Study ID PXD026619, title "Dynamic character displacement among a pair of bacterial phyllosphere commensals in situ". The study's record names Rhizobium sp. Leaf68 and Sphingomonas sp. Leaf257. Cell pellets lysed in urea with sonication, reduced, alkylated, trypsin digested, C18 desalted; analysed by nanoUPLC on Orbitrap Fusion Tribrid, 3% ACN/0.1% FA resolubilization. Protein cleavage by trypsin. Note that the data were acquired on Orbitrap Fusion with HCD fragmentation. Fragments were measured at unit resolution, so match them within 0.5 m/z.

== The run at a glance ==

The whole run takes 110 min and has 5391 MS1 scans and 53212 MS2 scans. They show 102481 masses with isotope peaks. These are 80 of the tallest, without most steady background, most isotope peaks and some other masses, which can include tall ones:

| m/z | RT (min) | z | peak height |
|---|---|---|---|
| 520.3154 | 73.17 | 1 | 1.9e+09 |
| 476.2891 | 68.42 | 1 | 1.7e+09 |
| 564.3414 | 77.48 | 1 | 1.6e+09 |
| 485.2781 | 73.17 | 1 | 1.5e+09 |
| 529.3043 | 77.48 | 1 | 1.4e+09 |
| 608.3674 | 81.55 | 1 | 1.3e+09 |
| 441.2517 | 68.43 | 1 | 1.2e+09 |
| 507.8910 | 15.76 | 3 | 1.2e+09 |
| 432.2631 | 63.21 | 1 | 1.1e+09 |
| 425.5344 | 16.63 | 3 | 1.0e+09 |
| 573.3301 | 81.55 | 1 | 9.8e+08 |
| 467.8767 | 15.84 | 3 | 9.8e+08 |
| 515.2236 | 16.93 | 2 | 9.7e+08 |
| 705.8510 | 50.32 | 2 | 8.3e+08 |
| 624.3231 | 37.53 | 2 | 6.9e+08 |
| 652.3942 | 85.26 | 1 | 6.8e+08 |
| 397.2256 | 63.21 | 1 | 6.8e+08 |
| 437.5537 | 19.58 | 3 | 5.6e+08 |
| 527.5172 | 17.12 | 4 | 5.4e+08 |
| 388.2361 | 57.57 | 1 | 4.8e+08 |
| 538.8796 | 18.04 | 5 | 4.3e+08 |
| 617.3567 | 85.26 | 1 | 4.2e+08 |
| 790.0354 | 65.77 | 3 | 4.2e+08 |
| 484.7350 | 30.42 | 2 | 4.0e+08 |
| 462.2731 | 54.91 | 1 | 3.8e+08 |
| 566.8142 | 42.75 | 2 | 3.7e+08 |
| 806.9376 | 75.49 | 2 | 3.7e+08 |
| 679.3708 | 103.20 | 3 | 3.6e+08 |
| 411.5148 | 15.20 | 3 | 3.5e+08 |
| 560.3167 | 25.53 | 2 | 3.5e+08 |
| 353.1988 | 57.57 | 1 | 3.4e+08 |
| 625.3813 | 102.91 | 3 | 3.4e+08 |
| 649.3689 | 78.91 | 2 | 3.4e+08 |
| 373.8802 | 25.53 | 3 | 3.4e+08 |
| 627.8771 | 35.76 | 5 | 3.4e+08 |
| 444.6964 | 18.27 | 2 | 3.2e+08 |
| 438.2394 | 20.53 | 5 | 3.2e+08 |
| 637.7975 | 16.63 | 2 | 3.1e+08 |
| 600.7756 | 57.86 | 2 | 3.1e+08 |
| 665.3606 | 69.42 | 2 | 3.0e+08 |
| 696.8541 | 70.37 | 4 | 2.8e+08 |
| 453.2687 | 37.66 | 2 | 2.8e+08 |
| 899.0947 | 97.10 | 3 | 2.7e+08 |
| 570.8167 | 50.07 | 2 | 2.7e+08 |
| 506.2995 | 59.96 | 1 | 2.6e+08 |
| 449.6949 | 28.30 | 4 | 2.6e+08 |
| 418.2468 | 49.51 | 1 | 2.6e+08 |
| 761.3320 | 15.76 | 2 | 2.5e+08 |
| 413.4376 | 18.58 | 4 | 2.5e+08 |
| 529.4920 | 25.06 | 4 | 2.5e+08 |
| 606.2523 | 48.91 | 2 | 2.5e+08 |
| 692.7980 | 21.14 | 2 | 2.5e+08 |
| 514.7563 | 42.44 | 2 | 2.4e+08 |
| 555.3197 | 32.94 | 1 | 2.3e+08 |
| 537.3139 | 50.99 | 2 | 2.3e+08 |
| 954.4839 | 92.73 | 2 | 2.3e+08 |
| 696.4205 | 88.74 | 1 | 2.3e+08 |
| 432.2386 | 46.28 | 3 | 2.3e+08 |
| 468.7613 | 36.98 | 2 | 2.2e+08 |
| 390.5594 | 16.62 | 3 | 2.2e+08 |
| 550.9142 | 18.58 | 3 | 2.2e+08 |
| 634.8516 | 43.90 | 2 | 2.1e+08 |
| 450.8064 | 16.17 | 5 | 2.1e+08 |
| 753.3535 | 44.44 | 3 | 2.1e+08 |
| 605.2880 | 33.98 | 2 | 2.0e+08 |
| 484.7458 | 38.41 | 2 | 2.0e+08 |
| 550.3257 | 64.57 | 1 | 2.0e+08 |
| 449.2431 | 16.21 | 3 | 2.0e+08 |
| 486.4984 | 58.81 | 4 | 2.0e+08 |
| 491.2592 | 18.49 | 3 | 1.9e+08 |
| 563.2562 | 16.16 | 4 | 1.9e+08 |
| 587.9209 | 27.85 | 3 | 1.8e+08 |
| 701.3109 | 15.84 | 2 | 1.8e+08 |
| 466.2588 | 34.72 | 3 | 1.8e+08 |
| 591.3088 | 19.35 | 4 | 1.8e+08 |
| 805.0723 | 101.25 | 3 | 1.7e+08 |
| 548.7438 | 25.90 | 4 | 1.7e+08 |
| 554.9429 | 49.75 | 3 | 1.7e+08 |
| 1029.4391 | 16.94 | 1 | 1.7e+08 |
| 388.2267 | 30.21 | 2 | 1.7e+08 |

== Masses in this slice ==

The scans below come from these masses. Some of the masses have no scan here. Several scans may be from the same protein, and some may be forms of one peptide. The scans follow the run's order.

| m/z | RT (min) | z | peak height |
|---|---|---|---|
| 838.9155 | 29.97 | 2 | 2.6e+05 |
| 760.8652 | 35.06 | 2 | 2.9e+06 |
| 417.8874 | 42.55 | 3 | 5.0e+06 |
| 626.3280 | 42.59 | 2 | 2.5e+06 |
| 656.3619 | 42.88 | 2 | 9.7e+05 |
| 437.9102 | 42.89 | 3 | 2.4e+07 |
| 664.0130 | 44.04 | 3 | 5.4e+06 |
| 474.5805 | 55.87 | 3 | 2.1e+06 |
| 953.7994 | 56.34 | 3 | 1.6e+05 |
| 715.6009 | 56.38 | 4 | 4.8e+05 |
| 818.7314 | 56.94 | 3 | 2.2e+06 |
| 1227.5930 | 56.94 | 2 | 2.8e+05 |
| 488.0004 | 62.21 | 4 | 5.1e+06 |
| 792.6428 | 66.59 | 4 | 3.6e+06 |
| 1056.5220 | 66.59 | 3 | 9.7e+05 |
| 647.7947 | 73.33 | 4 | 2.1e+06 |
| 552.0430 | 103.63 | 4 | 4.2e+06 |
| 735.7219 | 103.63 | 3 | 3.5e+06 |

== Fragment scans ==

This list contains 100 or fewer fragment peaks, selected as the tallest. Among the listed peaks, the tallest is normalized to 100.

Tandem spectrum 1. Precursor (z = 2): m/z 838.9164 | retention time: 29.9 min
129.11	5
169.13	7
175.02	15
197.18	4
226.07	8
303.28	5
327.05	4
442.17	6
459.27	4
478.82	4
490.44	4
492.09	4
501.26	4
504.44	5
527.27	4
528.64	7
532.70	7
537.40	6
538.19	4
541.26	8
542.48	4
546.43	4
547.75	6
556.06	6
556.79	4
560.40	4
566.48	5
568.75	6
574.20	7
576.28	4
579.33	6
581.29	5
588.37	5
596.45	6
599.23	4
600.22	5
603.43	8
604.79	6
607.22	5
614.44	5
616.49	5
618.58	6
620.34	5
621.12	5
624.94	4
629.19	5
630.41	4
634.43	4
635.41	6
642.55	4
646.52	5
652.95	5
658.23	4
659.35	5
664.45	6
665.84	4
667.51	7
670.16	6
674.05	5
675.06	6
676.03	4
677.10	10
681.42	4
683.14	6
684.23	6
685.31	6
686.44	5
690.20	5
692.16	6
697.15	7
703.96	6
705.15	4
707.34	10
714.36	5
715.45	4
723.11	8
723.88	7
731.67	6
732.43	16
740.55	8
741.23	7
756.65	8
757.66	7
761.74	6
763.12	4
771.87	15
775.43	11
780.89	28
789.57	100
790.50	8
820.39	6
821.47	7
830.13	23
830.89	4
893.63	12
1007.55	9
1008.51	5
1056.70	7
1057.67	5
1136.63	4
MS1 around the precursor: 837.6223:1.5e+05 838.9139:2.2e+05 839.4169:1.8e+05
Top candidate: VPQTDEQ(deam)GNQYLKR
Estimated probability: 0.70
Alternatives: VPQTDEQGN(deam)QYLKR (confidence 0.25)
The site of the modification is ambiguous.
Protein: DNA-directed RNA polymerase subunit beta' (rpoC, A0ABU5LLQ8, Sphingomonas sanguinis)
Peak annotations (best match):
169.13  a(2)
175.02  y(1)
197.18  b(2)
303.28  y(2)
541.26  b(5)
579.33  y(4)
670.16  b(6)
677.10  y(11)++
707.34  y(5)
789.57  y(13)++
821.47  y(6)
830.13  p-H2O++
1007.55  y(8)
1008.51  y(8) 13C
1136.63  y(9)

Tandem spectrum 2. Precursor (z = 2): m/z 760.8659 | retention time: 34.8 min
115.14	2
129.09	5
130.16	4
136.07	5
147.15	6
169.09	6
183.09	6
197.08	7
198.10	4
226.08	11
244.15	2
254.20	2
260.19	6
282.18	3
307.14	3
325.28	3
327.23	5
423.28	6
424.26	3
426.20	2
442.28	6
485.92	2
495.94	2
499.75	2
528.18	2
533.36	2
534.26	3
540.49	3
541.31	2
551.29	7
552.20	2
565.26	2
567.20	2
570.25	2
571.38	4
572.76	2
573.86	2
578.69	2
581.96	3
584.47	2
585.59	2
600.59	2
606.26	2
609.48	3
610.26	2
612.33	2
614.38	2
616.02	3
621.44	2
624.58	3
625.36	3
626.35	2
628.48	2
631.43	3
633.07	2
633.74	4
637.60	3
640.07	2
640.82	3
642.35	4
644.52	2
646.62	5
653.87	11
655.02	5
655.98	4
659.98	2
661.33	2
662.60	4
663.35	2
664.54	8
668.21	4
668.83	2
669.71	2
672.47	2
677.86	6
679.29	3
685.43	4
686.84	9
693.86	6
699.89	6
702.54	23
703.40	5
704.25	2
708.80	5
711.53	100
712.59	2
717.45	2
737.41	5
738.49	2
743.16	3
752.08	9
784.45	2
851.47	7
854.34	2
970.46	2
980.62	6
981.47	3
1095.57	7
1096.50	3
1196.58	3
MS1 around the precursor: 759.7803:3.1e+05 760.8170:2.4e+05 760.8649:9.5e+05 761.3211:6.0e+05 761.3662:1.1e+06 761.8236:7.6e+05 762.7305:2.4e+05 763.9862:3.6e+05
Top candidate: VPQTDEQGN(deam)QYLK
Estimated probability: 0.80
Alternatives: VPQTDEQ(deam)GNQYLK (confidence 0.20)
The site of the modification is ambiguous.
Protein: DNA-directed RNA polymerase subunit beta' (rpoC, A0ABU5LLQ8, Sphingomonas sanguinis)
Peak annotations (best match):
129.09  y(1)-H2O
136.07  immonium Y
147.15  y(1)
169.09  a(2)
197.08  b(2)
260.19  y(2)
307.14  b(3)-H2O
325.28  b(3)
423.28  y(3)
551.29  y(4)
552.20  y(4) 13C
642.35  a(6)
653.87  y(11)-H2O++
702.54  y(12)-H2O++
711.53  y(12)++
752.08  p-H2O++
851.47  y(7)
970.46  b(9)
1095.57  y(9)
1096.50  y(9) 13C
1196.58  y(10)

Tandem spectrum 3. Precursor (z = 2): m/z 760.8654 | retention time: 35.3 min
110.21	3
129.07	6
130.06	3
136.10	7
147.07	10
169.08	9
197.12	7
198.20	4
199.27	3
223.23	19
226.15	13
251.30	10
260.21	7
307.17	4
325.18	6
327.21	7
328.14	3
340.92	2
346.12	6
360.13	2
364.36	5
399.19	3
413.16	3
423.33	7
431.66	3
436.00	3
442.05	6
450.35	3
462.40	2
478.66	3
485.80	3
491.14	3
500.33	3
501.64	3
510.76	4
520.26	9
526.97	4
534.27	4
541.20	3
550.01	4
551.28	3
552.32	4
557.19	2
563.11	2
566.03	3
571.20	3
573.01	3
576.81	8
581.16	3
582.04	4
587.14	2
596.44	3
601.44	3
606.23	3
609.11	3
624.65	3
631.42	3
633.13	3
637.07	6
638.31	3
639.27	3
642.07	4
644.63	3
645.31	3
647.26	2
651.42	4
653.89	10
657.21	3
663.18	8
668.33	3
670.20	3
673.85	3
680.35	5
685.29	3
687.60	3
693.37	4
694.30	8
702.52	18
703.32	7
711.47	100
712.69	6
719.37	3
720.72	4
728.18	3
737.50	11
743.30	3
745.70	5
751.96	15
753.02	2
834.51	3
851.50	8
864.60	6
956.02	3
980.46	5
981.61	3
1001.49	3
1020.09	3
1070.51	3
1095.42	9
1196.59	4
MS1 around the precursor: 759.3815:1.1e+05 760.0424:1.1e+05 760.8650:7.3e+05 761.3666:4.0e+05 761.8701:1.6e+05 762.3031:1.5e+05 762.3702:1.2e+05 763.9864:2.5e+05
Top candidate: VPQTDEQGN(deam)QYLK
Estimated probability: 0.75
Alternatives: VPQTDEQ(deam)GNQYLK (confidence 0.15); VPQTDEQGNQ(deam)YLK (confidence 0.10)
The site of the modification is ambiguous.
Protein: DNA-directed RNA polymerase subunit beta' (rpoC, A0ABU5LLQ8, Sphingomonas sanguinis)
Peak annotations (best match):
129.07  y(1)-H2O
136.10  immonium Y
147.07  y(1)
169.08  a(2)
197.12  b(2)
260.21  y(2)
307.17  b(3)-H2O
325.18  b(3)
423.33  y(3)
534.27  y(4)-NH3
541.20  b(5)
551.28  y(4)
653.89  y(11)-H2O++
663.18  y(11)++
670.20  b(6)
702.52  y(12)-H2O++
711.47  y(12)++
751.96  p-H2O++
851.50  y(7)
980.46  y(8)
981.61  y(8) 13C
1095.42  y(9)
1196.59  y(10)

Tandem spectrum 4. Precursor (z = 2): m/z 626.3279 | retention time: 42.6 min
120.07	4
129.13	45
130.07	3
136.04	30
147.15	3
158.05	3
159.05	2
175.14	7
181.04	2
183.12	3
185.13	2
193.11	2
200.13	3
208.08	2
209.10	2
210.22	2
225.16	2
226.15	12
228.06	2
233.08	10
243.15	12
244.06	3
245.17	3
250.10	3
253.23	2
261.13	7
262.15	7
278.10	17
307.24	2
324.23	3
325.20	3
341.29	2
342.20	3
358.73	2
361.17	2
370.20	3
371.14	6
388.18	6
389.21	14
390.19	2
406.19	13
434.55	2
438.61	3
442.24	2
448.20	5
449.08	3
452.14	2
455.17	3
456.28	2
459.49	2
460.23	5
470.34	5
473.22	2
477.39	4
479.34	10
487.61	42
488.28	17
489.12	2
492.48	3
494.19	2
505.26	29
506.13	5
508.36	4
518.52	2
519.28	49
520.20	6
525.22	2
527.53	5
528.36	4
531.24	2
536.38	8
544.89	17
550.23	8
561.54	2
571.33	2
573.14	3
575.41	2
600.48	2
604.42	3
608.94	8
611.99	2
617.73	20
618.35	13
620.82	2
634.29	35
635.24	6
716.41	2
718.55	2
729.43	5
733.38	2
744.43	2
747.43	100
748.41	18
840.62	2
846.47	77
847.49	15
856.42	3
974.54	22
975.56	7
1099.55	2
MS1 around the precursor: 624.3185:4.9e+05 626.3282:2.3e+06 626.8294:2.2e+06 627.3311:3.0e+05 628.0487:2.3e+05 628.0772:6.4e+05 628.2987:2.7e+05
Top candidate: YNKVIDAWSR
Estimated probability: 0.99
Protein: DNA-directed RNA polymerase subunit beta' (rpoC, A0ABU5LLQ8, Sphingomonas sanguinis)
Peak annotations:
158.05  y(1)-NH3
175.14  y(1)
245.17  y(2)-NH3
250.10  a(2)
261.13  b(2)-NH3
262.15  y(2)
278.10  b(2)
388.18  b(3)-H2O
389.21  b(3)-NH3
390.19  b(3)-NH3 13C
406.19  b(3)
448.20  y(3)
487.61  y(8)++
488.28  b(4)-NH3
489.12  b(4)-NH3 13C
505.26  b(4)
506.13  b(4) 13C
519.28  y(4)
520.20  y(4) 13C
544.89  y(9)++
618.35  b(5)
634.29  y(5)
635.24  y(5) 13C
716.41  b(6)-NH3
729.43  y(6)-H2O
733.38  b(6)
747.43  y(6)
748.41  y(6) 13C
846.47  y(7)
847.49  y(7) 13C
974.54  y(8)
975.56  y(8) 13C

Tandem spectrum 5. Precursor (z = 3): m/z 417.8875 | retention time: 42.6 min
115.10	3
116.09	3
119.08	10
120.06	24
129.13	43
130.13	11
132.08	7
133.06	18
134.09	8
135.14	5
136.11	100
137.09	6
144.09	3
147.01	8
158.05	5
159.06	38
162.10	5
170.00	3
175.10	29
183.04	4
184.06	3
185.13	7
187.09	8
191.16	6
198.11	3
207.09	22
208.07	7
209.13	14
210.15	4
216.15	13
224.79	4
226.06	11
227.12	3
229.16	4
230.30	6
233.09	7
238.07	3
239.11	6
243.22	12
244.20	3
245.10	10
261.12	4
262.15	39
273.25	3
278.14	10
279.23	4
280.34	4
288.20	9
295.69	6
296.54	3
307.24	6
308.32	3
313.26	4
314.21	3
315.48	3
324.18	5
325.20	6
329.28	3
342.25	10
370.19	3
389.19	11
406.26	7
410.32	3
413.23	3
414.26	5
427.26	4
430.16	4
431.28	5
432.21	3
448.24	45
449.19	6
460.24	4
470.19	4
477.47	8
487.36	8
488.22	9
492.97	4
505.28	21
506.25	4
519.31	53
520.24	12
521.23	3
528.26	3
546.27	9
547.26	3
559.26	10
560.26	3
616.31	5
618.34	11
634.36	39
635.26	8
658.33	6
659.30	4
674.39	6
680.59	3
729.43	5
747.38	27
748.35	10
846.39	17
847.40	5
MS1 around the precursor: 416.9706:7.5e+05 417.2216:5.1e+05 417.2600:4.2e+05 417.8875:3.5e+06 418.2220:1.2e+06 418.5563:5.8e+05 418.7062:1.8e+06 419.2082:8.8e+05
The same neutral mass as scan 4, in a different charge state and at about the same time. Recurring here: scan 4's b(5), y(1), y(2), y(3), y(4), y(5), y(6) and y(7).
Top candidate: YNKVIDAWSR
Estimated probability: 0.99
Protein: DNA-directed RNA polymerase subunit beta' (rpoC, A0ABU5LLQ8, Sphingomonas sanguinis)
Peak annotations:
136.11  immonium Y
159.06  immonium W
175.10  y(1)
245.10  y(2)-NH3
261.12  b(2)-NH3
262.15  y(2)
278.14  b(2)
389.19  b(3)-NH3
406.26  b(3)
448.24  y(3)
449.19  y(3) 13C
488.22  b(4)-NH3 or y(8)++
505.28  b(4)
506.25  b(4) 13C
519.31  y(4)
520.24  y(4) 13C
618.34  b(5)
634.36  y(5)
635.26  y(5) 13C
747.38  y(6)
748.35  y(6) 13C
846.39  y(7)
847.40  y(7) 13C

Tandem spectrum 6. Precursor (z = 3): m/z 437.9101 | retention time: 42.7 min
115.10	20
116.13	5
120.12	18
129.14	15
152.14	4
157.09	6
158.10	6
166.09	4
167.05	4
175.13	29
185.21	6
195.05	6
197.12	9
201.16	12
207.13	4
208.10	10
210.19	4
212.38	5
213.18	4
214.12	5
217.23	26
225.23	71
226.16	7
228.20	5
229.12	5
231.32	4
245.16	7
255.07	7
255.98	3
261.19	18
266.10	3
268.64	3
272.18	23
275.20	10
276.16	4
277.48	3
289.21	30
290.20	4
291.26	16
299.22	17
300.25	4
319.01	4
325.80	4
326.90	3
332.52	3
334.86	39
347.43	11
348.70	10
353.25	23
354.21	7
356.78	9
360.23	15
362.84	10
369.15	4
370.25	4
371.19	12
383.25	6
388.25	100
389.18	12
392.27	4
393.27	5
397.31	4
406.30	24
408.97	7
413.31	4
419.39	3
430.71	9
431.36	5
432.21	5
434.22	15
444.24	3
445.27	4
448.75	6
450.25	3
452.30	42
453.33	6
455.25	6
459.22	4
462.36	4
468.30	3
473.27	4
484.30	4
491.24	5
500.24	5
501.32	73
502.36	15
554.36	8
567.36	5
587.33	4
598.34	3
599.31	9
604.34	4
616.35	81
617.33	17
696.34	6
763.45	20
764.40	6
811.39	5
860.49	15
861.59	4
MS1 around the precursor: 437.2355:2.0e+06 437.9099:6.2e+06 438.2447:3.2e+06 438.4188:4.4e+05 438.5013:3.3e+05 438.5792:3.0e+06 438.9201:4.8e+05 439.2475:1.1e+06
Top candidate: SHKVPFDIVNR
Estimated probability: 0.99
Protein: DNA-directed RNA polymerase subunit beta' (rpoC, A0ABU5LLQ8, Sphingomonas sanguinis)
Peak annotations:
120.12  immonium F
175.13  y(1)
197.12  a(2)
207.13  b(2)-H2O
225.23  b(2)
272.18  y(2)-NH3
275.20  b(5)++
289.21  y(2)
348.70  b(6)++
353.25  b(3)
354.21  b(3) 13C
371.19  y(3)-NH3
388.25  y(3)
389.18  y(3) 13C
406.30  b(7)++
430.71  y(7)++
434.22  b(4)-H2O
452.30  b(4)
453.33  b(4) 13C
501.32  y(4)
502.36  y(4) 13C
599.31  y(5)-NH3
616.35  y(5)
617.33  y(5) 13C
696.34  b(6)
763.45  y(6)
764.40  y(6) 13C
811.39  b(7)
860.49  y(7)
861.59  y(7) 13C

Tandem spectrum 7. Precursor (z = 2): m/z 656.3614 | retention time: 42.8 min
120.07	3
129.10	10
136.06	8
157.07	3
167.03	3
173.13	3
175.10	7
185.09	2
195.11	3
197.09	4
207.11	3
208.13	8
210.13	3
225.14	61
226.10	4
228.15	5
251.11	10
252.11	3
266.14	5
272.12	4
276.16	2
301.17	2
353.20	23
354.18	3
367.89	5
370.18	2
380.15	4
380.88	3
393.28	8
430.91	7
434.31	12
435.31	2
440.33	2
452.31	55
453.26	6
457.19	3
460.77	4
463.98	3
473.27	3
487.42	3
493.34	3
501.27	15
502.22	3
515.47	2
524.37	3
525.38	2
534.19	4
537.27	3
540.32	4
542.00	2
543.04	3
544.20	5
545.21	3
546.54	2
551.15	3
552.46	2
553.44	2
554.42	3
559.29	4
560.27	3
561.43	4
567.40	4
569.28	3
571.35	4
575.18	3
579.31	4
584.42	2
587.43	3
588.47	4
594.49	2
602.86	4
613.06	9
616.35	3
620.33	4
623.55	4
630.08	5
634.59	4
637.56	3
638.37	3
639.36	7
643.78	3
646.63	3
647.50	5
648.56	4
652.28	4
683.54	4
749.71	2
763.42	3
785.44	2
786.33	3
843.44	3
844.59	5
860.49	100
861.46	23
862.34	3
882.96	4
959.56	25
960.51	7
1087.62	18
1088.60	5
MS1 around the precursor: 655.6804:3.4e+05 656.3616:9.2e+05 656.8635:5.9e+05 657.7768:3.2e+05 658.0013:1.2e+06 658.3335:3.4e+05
Same neutral mass as scan 6, in a different charge state and at about the same time. Shared peaks include that scan's b(2), b(3), b(4), y(1), y(4), y(5), y(6) and y(7).
Top candidate: SHKVPFDIVNR
Estimated probability: 0.99
Protein: DNA-directed RNA polymerase subunit beta' (rpoC, A0ABU5LLQ8, Sphingomonas sanguinis)
Peak annotations:
120.07  immonium F
175.10  y(1)
197.09  a(2)
207.11  b(2)-H2O
225.14  b(2)
272.12  y(2)-NH3
353.20  b(3)
354.18  b(3) 13C
434.31  b(4)-H2O
452.31  b(4)
453.26  b(4) 13C
501.27  y(4)
502.22  y(4) 13C
613.06  y(10)++
616.35  y(5)
763.42  y(6)
843.44  y(7)-NH3
860.49  y(7)
861.46  y(7) 13C
959.56  y(8)
960.51  y(8) 13C
1087.62  y(9)
1088.60  y(9) 13C

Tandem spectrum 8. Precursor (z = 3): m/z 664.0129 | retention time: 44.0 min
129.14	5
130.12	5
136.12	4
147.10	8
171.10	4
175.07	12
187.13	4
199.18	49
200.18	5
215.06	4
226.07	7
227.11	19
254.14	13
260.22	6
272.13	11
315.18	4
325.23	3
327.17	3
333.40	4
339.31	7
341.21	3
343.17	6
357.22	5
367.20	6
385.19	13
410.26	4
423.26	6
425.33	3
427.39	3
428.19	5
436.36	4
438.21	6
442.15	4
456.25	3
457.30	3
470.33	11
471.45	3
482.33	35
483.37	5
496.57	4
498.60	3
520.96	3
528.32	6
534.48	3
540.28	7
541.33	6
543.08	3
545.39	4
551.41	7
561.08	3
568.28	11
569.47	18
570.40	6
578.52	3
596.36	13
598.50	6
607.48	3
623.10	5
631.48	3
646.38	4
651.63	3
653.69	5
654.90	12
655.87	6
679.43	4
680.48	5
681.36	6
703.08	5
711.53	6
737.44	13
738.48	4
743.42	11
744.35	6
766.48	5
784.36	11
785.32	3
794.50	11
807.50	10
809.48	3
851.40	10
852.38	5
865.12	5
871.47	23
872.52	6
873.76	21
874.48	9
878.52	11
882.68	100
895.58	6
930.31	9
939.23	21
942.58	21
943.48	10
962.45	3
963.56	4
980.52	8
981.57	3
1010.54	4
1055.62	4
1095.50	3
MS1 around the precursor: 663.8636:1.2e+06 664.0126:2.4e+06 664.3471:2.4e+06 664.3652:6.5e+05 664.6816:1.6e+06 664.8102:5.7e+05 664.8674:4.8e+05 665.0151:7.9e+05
Top candidate: IISRVPQTDEQGN(deam)QYLK
Estimated probability: 0.60
Alternatives: IISRVPQTDEQ(deam)GNQYLK (confidence 0.30); IISRVPQTDEQGNQ(deam)YLK (confidence 0.05)
The site of the modification is ambiguous.
Protein: DNA-directed RNA polymerase subunit beta' (rpoC, A0ABU5LLQ8, Sphingomonas sanguinis)
Peak annotations (best match):
129.14  y(1)-H2O
130.12  y(1)-NH3
136.12  immonium Y
147.10  y(1)
199.18  a(2)
227.11  b(2)
260.22  y(2)
423.26  y(3)
470.33  b(4)
471.45  b(4) 13C
569.47  b(5)
784.36  b(14)++
794.50  b(7)
851.40  y(7)
852.38  y(7) 13C
878.52  b(8)-NH3
882.68  y(15)++
895.58  b(8)
939.23  y(16)++
980.52  y(8)
981.57  y(8) 13C
1010.54  b(9)
1095.50  y(9)

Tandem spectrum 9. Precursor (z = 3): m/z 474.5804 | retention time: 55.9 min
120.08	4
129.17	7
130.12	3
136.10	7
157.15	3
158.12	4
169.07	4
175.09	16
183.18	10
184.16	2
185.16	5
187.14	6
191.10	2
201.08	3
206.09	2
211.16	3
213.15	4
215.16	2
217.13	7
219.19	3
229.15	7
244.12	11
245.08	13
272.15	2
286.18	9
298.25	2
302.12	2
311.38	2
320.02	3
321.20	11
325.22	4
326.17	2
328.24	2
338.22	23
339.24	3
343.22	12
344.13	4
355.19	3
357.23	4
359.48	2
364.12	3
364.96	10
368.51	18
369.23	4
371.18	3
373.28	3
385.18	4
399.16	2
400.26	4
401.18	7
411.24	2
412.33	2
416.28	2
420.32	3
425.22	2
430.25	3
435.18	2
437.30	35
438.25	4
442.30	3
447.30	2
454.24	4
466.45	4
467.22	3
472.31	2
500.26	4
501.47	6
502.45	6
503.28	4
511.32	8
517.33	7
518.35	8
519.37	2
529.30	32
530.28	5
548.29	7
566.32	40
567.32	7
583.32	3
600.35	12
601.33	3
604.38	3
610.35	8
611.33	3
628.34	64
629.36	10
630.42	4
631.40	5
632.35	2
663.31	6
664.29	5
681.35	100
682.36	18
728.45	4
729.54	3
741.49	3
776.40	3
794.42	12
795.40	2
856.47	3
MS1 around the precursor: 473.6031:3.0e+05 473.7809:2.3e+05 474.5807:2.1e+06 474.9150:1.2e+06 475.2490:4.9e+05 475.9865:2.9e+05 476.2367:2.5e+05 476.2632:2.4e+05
Top candidate: KDVGEVIDEVYR
Estimated probability: 0.99
Protein: DNA-directed RNA polymerase subunit beta' (rpoC, A0ABU5LLQ8, Sphingomonas sanguinis)
Peak annotations:
136.10  immonium Y
175.09  y(1)
244.12  b(2)
321.20  y(2)-NH3
325.22  b(3)-H2O
338.22  y(2)
343.22  b(3)
400.26  b(4)
437.30  y(3)
438.25  y(3) 13C
511.32  b(5)-H2O
529.30  b(5)
530.28  b(5) 13C
566.32  y(4)
567.32  y(4) 13C
610.35  b(6)-H2O
628.34  b(6)
629.36  b(6) 13C
681.35  y(5)
682.36  y(5) 13C
741.49  b(7)
794.42  y(6)
795.40  y(6) 13C
856.47  b(8)

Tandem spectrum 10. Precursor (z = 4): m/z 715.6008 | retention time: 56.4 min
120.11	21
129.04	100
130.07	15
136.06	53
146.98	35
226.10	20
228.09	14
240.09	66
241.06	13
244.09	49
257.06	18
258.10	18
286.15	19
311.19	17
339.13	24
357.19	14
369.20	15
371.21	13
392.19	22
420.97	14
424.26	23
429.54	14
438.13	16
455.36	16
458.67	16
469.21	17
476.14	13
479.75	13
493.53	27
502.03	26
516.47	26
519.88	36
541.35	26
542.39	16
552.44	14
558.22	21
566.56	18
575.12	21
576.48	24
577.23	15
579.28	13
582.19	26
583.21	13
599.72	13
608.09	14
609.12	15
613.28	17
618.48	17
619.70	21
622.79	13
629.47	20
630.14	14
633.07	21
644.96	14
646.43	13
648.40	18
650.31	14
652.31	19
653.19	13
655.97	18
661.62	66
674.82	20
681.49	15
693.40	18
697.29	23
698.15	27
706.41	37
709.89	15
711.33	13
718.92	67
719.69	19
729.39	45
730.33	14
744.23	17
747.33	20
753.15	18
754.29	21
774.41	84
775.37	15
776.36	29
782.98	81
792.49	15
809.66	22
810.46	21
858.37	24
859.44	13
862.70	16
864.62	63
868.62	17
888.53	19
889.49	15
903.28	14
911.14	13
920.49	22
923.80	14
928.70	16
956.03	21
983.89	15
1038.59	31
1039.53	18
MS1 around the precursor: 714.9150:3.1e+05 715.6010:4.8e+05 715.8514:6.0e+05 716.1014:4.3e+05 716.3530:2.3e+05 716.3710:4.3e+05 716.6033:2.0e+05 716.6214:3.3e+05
Top candidate: EQVKDFEQQYQDGLITQQEKYNK
Estimated probability: 0.99
Protein: DNA-directed RNA polymerase subunit beta' (rpoC, A0ABU5LLQ8, Sphingomonas sanguinis)
Peak annotations:
120.11  immonium F
129.04  y(1)-H2O
136.06  immonium Y
146.98  y(1)
240.09  b(2)-H2O
258.10  b(2)
339.13  b(3)-H2O
357.19  b(3)
424.26  y(3)
519.88  y(8)++
552.44  y(4)
661.62  y(11)++
681.49  y(5)
711.33  p-H2O++++
718.92  y(12)++
729.39  b(6)-H2O
730.33  b(6)-H2O 13C
747.33  b(6)
782.98  y(13)++
858.37  b(7)-H2O
859.44  b(7)-H2O 13C
864.62  y(14)++
928.70  y(15)++
1038.59  y(8)
1039.53  y(8) 13C

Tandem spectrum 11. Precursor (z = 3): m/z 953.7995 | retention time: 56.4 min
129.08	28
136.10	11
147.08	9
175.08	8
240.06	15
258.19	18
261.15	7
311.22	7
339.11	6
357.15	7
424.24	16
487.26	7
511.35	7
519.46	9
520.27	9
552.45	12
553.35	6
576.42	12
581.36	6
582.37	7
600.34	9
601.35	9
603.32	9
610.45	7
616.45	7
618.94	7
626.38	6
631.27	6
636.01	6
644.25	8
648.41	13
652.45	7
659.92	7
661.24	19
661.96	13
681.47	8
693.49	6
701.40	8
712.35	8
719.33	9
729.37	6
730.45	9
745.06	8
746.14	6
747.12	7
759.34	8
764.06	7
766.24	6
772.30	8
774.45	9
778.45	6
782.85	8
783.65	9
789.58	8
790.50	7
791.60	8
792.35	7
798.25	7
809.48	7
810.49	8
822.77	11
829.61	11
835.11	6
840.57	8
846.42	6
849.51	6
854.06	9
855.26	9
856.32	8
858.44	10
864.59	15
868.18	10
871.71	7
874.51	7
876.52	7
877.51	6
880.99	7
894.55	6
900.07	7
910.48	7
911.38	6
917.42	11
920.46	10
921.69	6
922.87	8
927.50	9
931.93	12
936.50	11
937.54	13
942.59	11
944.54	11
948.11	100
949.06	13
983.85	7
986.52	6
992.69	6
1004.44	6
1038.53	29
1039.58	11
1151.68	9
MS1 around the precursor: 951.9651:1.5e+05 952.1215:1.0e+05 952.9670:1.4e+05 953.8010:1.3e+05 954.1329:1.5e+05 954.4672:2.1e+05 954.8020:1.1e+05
Same neutral mass as scan 10, at another charge and at about the same time. The peaks in common include that scan's b(2), b(3), y(1), y(3), y(4), y(5), y(8) and y(14)++.
Top candidate: EQVKDFEQQYQDGLITQQEKYNK
Estimated probability: 0.99
Protein: DNA-directed RNA polymerase subunit beta' (rpoC, A0ABU5LLQ8, Sphingomonas sanguinis)
Peak annotations:
136.10  immonium Y
147.08  y(1)
240.06  b(2)-H2O
258.19  b(2)
261.15  y(2)
357.15  b(3)
424.24  y(3)
552.45  y(4)
576.42  y(9)++
582.37  b(5)-H2O
600.34  b(5)
648.41  b(10)++
681.47  y(5)
712.35  b(11)++
719.33  y(12)++ or a(6)
729.37  b(6)-H2O
730.45  b(6)-NH3
809.48  y(6)
858.44  b(7)-H2O
864.59  y(14)++
868.18  y(21)+++
876.52  b(7)
920.46  y(7)-NH3
937.54  y(7)
948.11  p-H2O+++
986.52  b(8)-H2O
992.69  y(16)++
1004.44  b(8)
1038.53  y(8)
1039.58  y(8) 13C
1151.68  y(9)

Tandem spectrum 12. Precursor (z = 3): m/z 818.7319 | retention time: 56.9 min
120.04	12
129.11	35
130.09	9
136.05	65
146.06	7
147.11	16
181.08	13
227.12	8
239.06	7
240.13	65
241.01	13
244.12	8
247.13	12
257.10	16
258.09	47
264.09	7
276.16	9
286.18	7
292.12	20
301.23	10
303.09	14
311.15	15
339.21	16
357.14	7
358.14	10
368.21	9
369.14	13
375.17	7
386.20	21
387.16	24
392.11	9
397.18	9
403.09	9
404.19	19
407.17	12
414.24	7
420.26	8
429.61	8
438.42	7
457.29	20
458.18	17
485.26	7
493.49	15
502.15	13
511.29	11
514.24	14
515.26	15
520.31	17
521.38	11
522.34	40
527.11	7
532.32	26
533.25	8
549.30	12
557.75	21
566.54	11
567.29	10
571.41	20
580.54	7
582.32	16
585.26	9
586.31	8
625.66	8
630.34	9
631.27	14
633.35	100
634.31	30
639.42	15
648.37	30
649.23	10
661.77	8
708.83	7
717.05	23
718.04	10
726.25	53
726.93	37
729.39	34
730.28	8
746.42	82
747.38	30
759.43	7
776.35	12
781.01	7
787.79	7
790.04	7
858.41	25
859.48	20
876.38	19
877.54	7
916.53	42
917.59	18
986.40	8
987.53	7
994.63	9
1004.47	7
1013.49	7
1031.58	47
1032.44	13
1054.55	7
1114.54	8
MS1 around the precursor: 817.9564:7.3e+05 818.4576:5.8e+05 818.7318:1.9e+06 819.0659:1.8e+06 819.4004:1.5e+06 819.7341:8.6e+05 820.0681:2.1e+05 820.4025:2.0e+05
Against scan 10, this peptide measures about 405.20 Da lighter. Recurring here: scan 10's b(2), b(3) and y(1). Moved by the same mass, divided by the ion's charge: that scan's y(5) to 276.16 (y(2) here), y(8) to 633.35 (y(5) here), y(13)++ to 580.54 (y(10)++ here), y(14)++ to 661.77 (y(11)++ here), y(15)++ to 726.25 (y(12)++ here).
Top candidate: EQVKDFEQQYQDGLITQQEK
Estimated probability: 0.99
Protein: DNA-directed RNA polymerase subunit beta' (rpoC, A0ABU5LLQ8, Sphingomonas sanguinis)
Peak annotations:
120.04  immonium F
129.11  y(1)-H2O
136.05  immonium Y
147.11  y(1)
240.13  b(2)-H2O
258.09  b(2)
276.16  y(2)
339.21  b(3)-H2O
357.14  b(3)
386.20  y(3)-H2O
387.16  y(3)-NH3
404.19  y(3)
457.29  a(4)
485.26  b(4)
514.24  y(4)-H2O
515.26  y(4)-NH3
532.32  y(4)
533.25  y(4) 13C
580.54  y(10)++
582.32  b(5)-H2O
633.35  y(5)
634.31  y(5) 13C
639.42  b(10)-H2O++
648.37  b(10)++
661.77  y(11)++
726.25  y(12)++
729.39  b(6)-H2O or y(6)-NH3
746.42  y(6)
781.01  y(13)-H2O++
858.41  b(7)-H2O
859.48  y(7)
876.38  b(7)
877.54  b(7) 13C
916.53  y(8)
917.59  y(8) 13C
986.40  b(8)-H2O
1004.47  b(8)
1013.49  y(9)-H2O
1031.58  y(9)
1032.44  y(9) 13C
1114.54  b(9)-H2O

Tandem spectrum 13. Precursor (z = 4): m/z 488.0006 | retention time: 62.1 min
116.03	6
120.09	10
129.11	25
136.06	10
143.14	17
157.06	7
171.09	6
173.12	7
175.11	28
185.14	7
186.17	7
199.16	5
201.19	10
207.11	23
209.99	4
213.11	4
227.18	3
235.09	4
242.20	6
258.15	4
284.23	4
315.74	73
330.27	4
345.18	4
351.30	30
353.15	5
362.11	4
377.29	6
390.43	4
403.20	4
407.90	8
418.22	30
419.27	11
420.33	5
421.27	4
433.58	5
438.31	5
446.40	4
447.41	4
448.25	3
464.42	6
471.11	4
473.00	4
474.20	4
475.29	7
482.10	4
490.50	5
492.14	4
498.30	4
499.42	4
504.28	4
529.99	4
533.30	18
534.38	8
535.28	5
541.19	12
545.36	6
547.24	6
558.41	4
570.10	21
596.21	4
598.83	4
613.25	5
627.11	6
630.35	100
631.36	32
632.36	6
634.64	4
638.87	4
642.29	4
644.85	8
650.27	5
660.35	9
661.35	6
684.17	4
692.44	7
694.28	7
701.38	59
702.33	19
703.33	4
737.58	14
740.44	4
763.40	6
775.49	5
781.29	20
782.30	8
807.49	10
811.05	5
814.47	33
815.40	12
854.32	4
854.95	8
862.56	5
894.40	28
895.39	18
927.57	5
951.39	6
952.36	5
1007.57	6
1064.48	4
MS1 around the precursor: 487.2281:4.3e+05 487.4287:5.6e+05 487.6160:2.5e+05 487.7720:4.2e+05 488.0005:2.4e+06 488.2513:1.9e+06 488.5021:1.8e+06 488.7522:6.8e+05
Top candidate: AGISFGKDDMIIAPDKDR
Estimated probability: 0.99
Protein: DNA-directed RNA polymerase subunit beta' (rpoC, A0ABU5LLQ8, Sphingomonas sanguinis)
Peak annotations:
120.09  immonium F
129.11  b(2)
175.11  y(1)
242.20  b(3)
315.74  y(5)++
351.30  y(6)++
407.90  y(7)++
418.22  y(3)
419.27  y(3) 13C
533.30  y(4) or b(6)
541.19  y(14)+++
570.10  y(15)+++
630.35  y(5)
631.36  y(5) 13C
644.85  y(11)++
660.35  b(13)++
701.38  y(6)
702.33  y(6) 13C
737.58  y(13)++
811.05  y(14)++
814.47  y(7)
815.40  y(7) 13C
927.57  y(8)

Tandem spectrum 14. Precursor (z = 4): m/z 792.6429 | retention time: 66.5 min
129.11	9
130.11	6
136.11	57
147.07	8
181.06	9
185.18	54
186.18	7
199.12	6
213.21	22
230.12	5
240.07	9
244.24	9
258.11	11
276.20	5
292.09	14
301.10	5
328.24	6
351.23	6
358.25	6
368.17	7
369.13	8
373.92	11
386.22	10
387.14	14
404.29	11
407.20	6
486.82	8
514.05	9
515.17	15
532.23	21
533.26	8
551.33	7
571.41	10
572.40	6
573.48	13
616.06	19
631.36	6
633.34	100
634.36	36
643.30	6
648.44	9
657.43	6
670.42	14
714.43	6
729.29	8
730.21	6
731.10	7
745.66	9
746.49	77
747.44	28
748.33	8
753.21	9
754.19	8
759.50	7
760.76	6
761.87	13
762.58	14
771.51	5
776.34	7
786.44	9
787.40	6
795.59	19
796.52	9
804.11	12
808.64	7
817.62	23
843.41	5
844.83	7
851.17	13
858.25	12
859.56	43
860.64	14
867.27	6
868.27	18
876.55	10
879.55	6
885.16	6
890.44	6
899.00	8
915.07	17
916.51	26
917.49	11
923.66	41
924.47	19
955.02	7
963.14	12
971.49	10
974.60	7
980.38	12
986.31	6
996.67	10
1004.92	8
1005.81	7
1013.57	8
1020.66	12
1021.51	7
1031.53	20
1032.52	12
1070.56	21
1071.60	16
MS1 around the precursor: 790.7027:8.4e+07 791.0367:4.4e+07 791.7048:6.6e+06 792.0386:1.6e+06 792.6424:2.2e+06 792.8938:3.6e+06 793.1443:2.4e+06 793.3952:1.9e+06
Against scan 12, this peptide measures about 713.37 Da heavier. Shared peaks include scan 12's y(1), y(2), y(3), y(4), y(5), y(6), y(8) and y(9). Shifted by that mass, divided by the ion's charge: that scan's b(2) to 971.49 (b(8) here), b(3) to 1070.56 (b(9) here), b(10)++ to 1004.92 (b(16)++ here).
Top candidate: LVDETREQVKDFEQQYQDGLITQQEK
Estimated probability: 0.99
Protein: DNA-directed RNA polymerase subunit beta' (rpoC, A0ABU5LLQ8, Sphingomonas sanguinis)
Peak annotations:
129.11  y(1)-H2O
136.11  immonium Y
147.07  y(1)
185.18  a(2)
213.21  b(2)
276.20  y(2)
328.24  b(3)
373.92  y(6)++
386.22  y(3)-H2O
404.29  y(3)
532.23  y(4)
533.26  y(4) 13C
633.34  y(5)
634.36  y(5) 13C
657.43  b(11)++
714.43  b(6)
746.49  y(6)
747.44  y(6) 13C
786.44  b(13)-H2O++
795.59  b(13)++
843.41  b(7)
859.56  y(7) or b(14)++
916.51  y(8)
917.49  y(8) 13C
923.66  b(15)++
971.49  b(8)
1004.92  b(16)++
1013.57  y(9)-H2O
1031.53  y(9)
1032.52  y(9) 13C
1070.56  b(9)
1071.60  b(9) 13C

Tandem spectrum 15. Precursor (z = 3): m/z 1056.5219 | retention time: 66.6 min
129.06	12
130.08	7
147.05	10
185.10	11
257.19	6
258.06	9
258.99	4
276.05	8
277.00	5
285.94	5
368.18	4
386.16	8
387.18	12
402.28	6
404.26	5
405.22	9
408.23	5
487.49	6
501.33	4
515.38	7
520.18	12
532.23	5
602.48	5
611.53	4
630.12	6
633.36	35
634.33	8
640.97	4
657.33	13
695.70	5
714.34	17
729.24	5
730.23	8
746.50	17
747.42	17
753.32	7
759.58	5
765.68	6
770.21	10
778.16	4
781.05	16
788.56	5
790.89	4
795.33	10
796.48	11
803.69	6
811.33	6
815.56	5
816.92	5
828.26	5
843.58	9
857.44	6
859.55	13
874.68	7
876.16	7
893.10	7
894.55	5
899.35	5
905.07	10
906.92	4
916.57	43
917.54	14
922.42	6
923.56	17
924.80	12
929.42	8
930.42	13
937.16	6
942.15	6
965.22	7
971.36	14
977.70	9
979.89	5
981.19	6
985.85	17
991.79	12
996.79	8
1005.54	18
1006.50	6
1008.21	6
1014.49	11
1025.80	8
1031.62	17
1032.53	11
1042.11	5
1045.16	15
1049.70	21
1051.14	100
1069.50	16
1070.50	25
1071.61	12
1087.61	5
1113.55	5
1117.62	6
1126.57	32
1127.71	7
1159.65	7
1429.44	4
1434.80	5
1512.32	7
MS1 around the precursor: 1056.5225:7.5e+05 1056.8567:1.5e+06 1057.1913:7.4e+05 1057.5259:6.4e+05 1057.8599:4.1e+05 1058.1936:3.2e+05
The same neutral mass as scan 14, at another charge and at about the same time. The peaks in common include that scan's b(15)++, y(1), y(3), y(4), y(5), y(6), y(8) and y(9).
Top candidate: LVDETREQVKDFEQQYQDGLITQQEK
Estimated probability: 0.99
Protein: DNA-directed RNA polymerase subunit beta' (rpoC, A0ABU5LLQ8, Sphingomonas sanguinis)
Peak annotations:
129.06  y(1)-H2O
147.05  y(1)
386.16  y(3)-H2O
387.18  y(3)-NH3
404.26  y(3)
515.38  y(4)-NH3
532.23  y(4)
633.36  y(5)
634.33  y(5) 13C
657.33  b(11)++
714.34  b(6)
746.50  y(6)
781.05  y(13)-H2O++
795.33  b(13)++
843.58  b(7)
859.55  y(7)
916.57  y(8)
917.54  y(8) 13C
923.56  b(15)++
985.85  y(16)++ or y(24)+++
1014.49  y(9)-NH3
1031.62  y(9)
1032.53  y(9) 13C
1049.70  y(17)++
1069.50  b(17)++
1070.50  b(9)
1071.61  b(9) 13C
1126.57  b(18)++
1159.65  y(10)

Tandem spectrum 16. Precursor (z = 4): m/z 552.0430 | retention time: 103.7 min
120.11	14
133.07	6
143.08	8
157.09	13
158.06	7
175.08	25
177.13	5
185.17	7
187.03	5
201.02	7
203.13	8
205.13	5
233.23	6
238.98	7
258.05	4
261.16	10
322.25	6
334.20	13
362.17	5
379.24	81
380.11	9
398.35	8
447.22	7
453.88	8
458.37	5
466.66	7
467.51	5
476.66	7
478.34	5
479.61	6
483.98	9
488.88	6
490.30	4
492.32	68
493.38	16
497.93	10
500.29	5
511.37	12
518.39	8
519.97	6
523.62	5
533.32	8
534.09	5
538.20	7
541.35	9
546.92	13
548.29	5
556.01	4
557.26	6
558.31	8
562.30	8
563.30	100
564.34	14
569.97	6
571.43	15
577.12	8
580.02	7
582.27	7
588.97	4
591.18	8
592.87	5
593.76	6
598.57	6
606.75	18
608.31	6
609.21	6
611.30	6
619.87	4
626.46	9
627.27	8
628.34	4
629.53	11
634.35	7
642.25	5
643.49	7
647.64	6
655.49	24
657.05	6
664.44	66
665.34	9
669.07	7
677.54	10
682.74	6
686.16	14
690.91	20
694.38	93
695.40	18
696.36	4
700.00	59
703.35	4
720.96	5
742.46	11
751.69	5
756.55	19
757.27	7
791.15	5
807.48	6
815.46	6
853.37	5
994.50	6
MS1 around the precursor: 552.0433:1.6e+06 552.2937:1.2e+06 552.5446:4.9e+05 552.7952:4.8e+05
Top candidate: HTGQKETVLFADAIMALGFR
Estimated probability: 0.99
Protein: DNA-directed RNA polymerase subunit beta' (rpoC, A0ABU5LLQ8, Sphingomonas sanguinis)
Peak annotations:
120.11  immonium F
157.09  y(1)-H2O
175.08  y(1)
322.25  y(2)
362.17  y(3)-NH3
379.24  y(3)
380.11  y(3) 13C
492.32  y(4)
493.38  y(4) 13C
497.93  b(9)++
563.30  y(5)
564.34  y(5) 13C
571.43  b(10)++
606.75  b(11)++ or y(11)++
655.49  b(12)-H2O++
664.44  b(12)++
690.91  b(13)-H2O++
694.38  y(6)
695.40  y(6) 13C
700.00  b(13)++
756.55  b(14)++
807.48  y(7)
994.50  b(9)

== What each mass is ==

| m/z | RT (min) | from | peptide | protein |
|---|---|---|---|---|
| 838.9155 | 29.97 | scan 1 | VPQTDEQ(deam)GNQYLKR (site uncertain) | rpoC |
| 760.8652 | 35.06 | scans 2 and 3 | VPQTDEQGN(deam)QYLK (site uncertain) | rpoC |
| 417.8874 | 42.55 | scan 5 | YNKVIDAWSR | rpoC |
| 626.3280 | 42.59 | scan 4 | YNKVIDAWSR | rpoC |
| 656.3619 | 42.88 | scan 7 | SHKVPFDIVNR | rpoC |
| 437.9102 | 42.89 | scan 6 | SHKVPFDIVNR | rpoC |
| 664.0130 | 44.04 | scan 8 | IISRVPQTDEQGN(deam)QYLK (site uncertain) | rpoC |
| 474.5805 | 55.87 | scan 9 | KDVGEVIDEVYR | rpoC |
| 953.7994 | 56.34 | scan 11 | EQVKDFEQQYQDGLITQQEKYNK | rpoC |
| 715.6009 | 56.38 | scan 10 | EQVKDFEQQYQDGLITQQEKYNK | rpoC |
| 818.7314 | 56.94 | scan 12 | EQVKDFEQQYQDGLITQQEK | rpoC |
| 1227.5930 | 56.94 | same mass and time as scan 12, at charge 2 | EQVKDFEQQYQDGLITQQEK | rpoC |
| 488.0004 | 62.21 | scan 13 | AGISFGKDDMIIAPDKDR | rpoC |
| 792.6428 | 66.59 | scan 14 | LVDETREQVKDFEQQYQDGLITQQEK | rpoC |
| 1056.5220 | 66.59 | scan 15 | LVDETREQVKDFEQQYQDGLITQQEK | rpoC |
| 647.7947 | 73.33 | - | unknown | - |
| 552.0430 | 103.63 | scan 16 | HTGQKETVLFADAIMALGFR | rpoC |
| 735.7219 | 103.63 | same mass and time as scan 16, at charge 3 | HTGQKETVLFADAIMALGFR | rpoC |

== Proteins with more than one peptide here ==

- Scans 1, 2, 3, 4, 5, 6, 7, 8, 9, 10, 11, 12, 13, 14, 15 and 16: 11 peptides of DNA-directed RNA polymerase subunit beta' (rpoC, A0ABU5LLQ8, Sphingomonas sanguinis). These scans cover residues 549-566, 583-593, 598-629 and 634-687 of its 1428 residues.